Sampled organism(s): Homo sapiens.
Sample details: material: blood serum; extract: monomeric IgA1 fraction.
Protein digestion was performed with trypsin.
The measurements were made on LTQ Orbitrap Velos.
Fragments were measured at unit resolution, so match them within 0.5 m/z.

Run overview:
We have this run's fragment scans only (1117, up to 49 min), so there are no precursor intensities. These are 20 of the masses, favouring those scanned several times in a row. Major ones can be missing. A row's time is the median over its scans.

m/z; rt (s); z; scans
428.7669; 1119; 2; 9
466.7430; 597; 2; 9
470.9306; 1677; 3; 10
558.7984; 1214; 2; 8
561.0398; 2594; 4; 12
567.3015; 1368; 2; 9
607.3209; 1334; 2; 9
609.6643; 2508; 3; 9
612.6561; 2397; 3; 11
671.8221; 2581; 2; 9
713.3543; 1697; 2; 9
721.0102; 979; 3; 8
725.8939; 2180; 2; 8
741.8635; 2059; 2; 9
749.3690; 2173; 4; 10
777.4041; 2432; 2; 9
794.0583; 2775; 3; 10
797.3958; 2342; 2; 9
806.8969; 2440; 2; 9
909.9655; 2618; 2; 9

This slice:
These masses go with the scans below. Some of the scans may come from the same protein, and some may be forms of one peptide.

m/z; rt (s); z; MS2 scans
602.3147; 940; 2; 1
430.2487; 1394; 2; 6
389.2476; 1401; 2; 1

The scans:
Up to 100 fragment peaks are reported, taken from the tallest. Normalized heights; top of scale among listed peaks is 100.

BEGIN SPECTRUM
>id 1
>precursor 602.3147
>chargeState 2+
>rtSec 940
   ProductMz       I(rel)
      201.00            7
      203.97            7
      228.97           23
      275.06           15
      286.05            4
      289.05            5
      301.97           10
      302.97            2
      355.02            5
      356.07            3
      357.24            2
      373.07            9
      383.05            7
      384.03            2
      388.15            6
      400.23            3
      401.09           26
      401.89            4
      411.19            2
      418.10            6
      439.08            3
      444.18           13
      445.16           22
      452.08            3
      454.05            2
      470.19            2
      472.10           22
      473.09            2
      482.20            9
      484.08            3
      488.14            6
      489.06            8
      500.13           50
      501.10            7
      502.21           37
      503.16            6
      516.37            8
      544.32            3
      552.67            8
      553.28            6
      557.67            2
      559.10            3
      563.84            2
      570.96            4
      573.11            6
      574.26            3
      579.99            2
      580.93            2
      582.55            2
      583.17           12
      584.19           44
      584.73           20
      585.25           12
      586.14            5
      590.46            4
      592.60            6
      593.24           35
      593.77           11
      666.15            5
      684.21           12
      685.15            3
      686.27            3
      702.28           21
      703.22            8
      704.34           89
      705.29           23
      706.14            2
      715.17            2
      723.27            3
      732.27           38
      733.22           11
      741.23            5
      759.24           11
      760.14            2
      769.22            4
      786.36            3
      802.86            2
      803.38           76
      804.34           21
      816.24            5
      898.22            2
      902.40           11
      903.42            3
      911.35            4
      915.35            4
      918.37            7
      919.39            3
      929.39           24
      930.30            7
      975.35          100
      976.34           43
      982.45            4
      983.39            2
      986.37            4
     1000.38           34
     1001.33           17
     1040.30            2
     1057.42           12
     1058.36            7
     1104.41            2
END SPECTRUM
Peptide call: MPGESLSRAGAK (confidence 30%)
Source protein: Oligodendrocyte transcription factor 3 (OLIG3, Q7RTU3), if the peptide is right
Ions assigned: [(228.97, "b2"), (275.06, "y3"), (286.05, "b3"), (484.08, "b5-H2O"), (502.21, "y5"), (503.16, "y5 M+1"), (593.24, "precursor-H2O++"), (684.21, "b7-H2O"), (685.15, "b7-H2O M+1"), (702.28, "y7 or b7"), (911.35, "b9-H2O"), (918.37, "y9"), (919.39, "y9 M+1"), (929.39, "b9"), (930.30, "b9 M+1"), (975.35, "y10"), (976.34, "y10 M+1"), (986.37, "b10"), (1040.30, "b11-NH3"), (1057.42, "b11"), (1058.36, "b11 M+1")]

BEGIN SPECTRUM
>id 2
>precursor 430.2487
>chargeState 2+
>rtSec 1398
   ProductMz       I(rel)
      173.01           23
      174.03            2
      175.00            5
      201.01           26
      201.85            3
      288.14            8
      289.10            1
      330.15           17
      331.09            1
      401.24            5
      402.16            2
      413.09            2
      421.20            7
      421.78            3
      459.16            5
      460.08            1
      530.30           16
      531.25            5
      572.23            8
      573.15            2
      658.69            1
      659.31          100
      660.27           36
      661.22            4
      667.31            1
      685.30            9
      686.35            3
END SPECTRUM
Peptide call: ISLEELR (confidence 55%)
Ions assigned: [(173.01, "a2"), (175.00, "y1"), (201.01, "b2"), (288.14, "y2"), (330.15, "y5++"), (421.20, "precursor-H2O++"), (572.23, "b5"), (573.15, "b5 M+1"), (659.31, "y5"), (660.27, "y5 M+1"), (667.31, "b6-H2O"), (685.30, "b6"), (686.35, "b6 M+1")]

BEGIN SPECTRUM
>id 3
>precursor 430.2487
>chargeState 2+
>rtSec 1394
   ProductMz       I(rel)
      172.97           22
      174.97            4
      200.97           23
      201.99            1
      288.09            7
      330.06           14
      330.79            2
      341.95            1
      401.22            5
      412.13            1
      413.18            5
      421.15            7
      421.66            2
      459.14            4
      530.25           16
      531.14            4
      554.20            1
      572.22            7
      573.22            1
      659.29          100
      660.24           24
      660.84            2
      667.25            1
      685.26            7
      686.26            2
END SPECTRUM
Peptide call: ISLEELR (confidence 60%)
Ions assigned: [(172.97, "a2"), (174.97, "y1"), (200.97, "b2"), (288.09, "y2"), (330.06, "y5++"), (421.15, "precursor-H2O++"), (554.20, "b5-H2O"), (572.22, "b5"), (573.22, "b5 M+1"), (659.29, "y5"), (660.24, "y5 M+1"), (667.25, "b6-H2O"), (685.26, "b6"), (686.26, "b6 M+1")]

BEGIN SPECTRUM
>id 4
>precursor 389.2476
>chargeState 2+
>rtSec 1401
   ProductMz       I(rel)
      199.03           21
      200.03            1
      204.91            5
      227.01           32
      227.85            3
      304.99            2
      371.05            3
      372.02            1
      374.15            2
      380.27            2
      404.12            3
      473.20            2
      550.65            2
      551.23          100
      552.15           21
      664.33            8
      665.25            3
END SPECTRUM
Peptide call: LLLSGFK (confidence 45%)
Source protein: Isoform 7 of Septin-4 (SEPTIN4, O43236-7) (or a close relative), if the peptide is right
Ions assigned: [(199.03, "a2"), (227.01, "b2"), (380.27, "precursor-H2O++"), (551.23, "y5"), (552.15, "y5 M+1"), (664.33, "y6"), (665.25, "y6 M+1")]

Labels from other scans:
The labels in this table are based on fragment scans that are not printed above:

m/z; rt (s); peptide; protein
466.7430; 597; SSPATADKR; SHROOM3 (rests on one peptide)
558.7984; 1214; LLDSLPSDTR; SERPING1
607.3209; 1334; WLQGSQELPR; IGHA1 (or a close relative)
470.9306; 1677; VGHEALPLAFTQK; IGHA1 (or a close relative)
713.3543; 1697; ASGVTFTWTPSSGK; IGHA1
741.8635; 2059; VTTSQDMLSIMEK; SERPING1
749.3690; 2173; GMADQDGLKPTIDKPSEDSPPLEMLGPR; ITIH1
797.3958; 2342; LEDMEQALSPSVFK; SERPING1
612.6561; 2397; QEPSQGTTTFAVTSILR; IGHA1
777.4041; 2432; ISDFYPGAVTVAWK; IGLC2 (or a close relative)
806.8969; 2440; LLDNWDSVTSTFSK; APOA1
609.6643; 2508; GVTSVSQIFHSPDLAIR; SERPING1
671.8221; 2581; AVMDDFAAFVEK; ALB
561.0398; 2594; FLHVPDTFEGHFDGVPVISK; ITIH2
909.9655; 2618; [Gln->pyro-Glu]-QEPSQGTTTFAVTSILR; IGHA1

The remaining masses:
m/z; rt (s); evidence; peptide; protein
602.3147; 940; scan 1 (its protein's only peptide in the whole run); MPGESLSRAGAK (only a guess); OLIG3, if the peptide is right (rests on one peptide)
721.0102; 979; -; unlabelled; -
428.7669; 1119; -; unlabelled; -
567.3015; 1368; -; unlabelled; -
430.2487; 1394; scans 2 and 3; ISLEELR (uncertain); -
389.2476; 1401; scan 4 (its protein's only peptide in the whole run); LLLSGFK (only a guess); SEPTIN4 (or a close relative), if the peptide is right (rests on one peptide)
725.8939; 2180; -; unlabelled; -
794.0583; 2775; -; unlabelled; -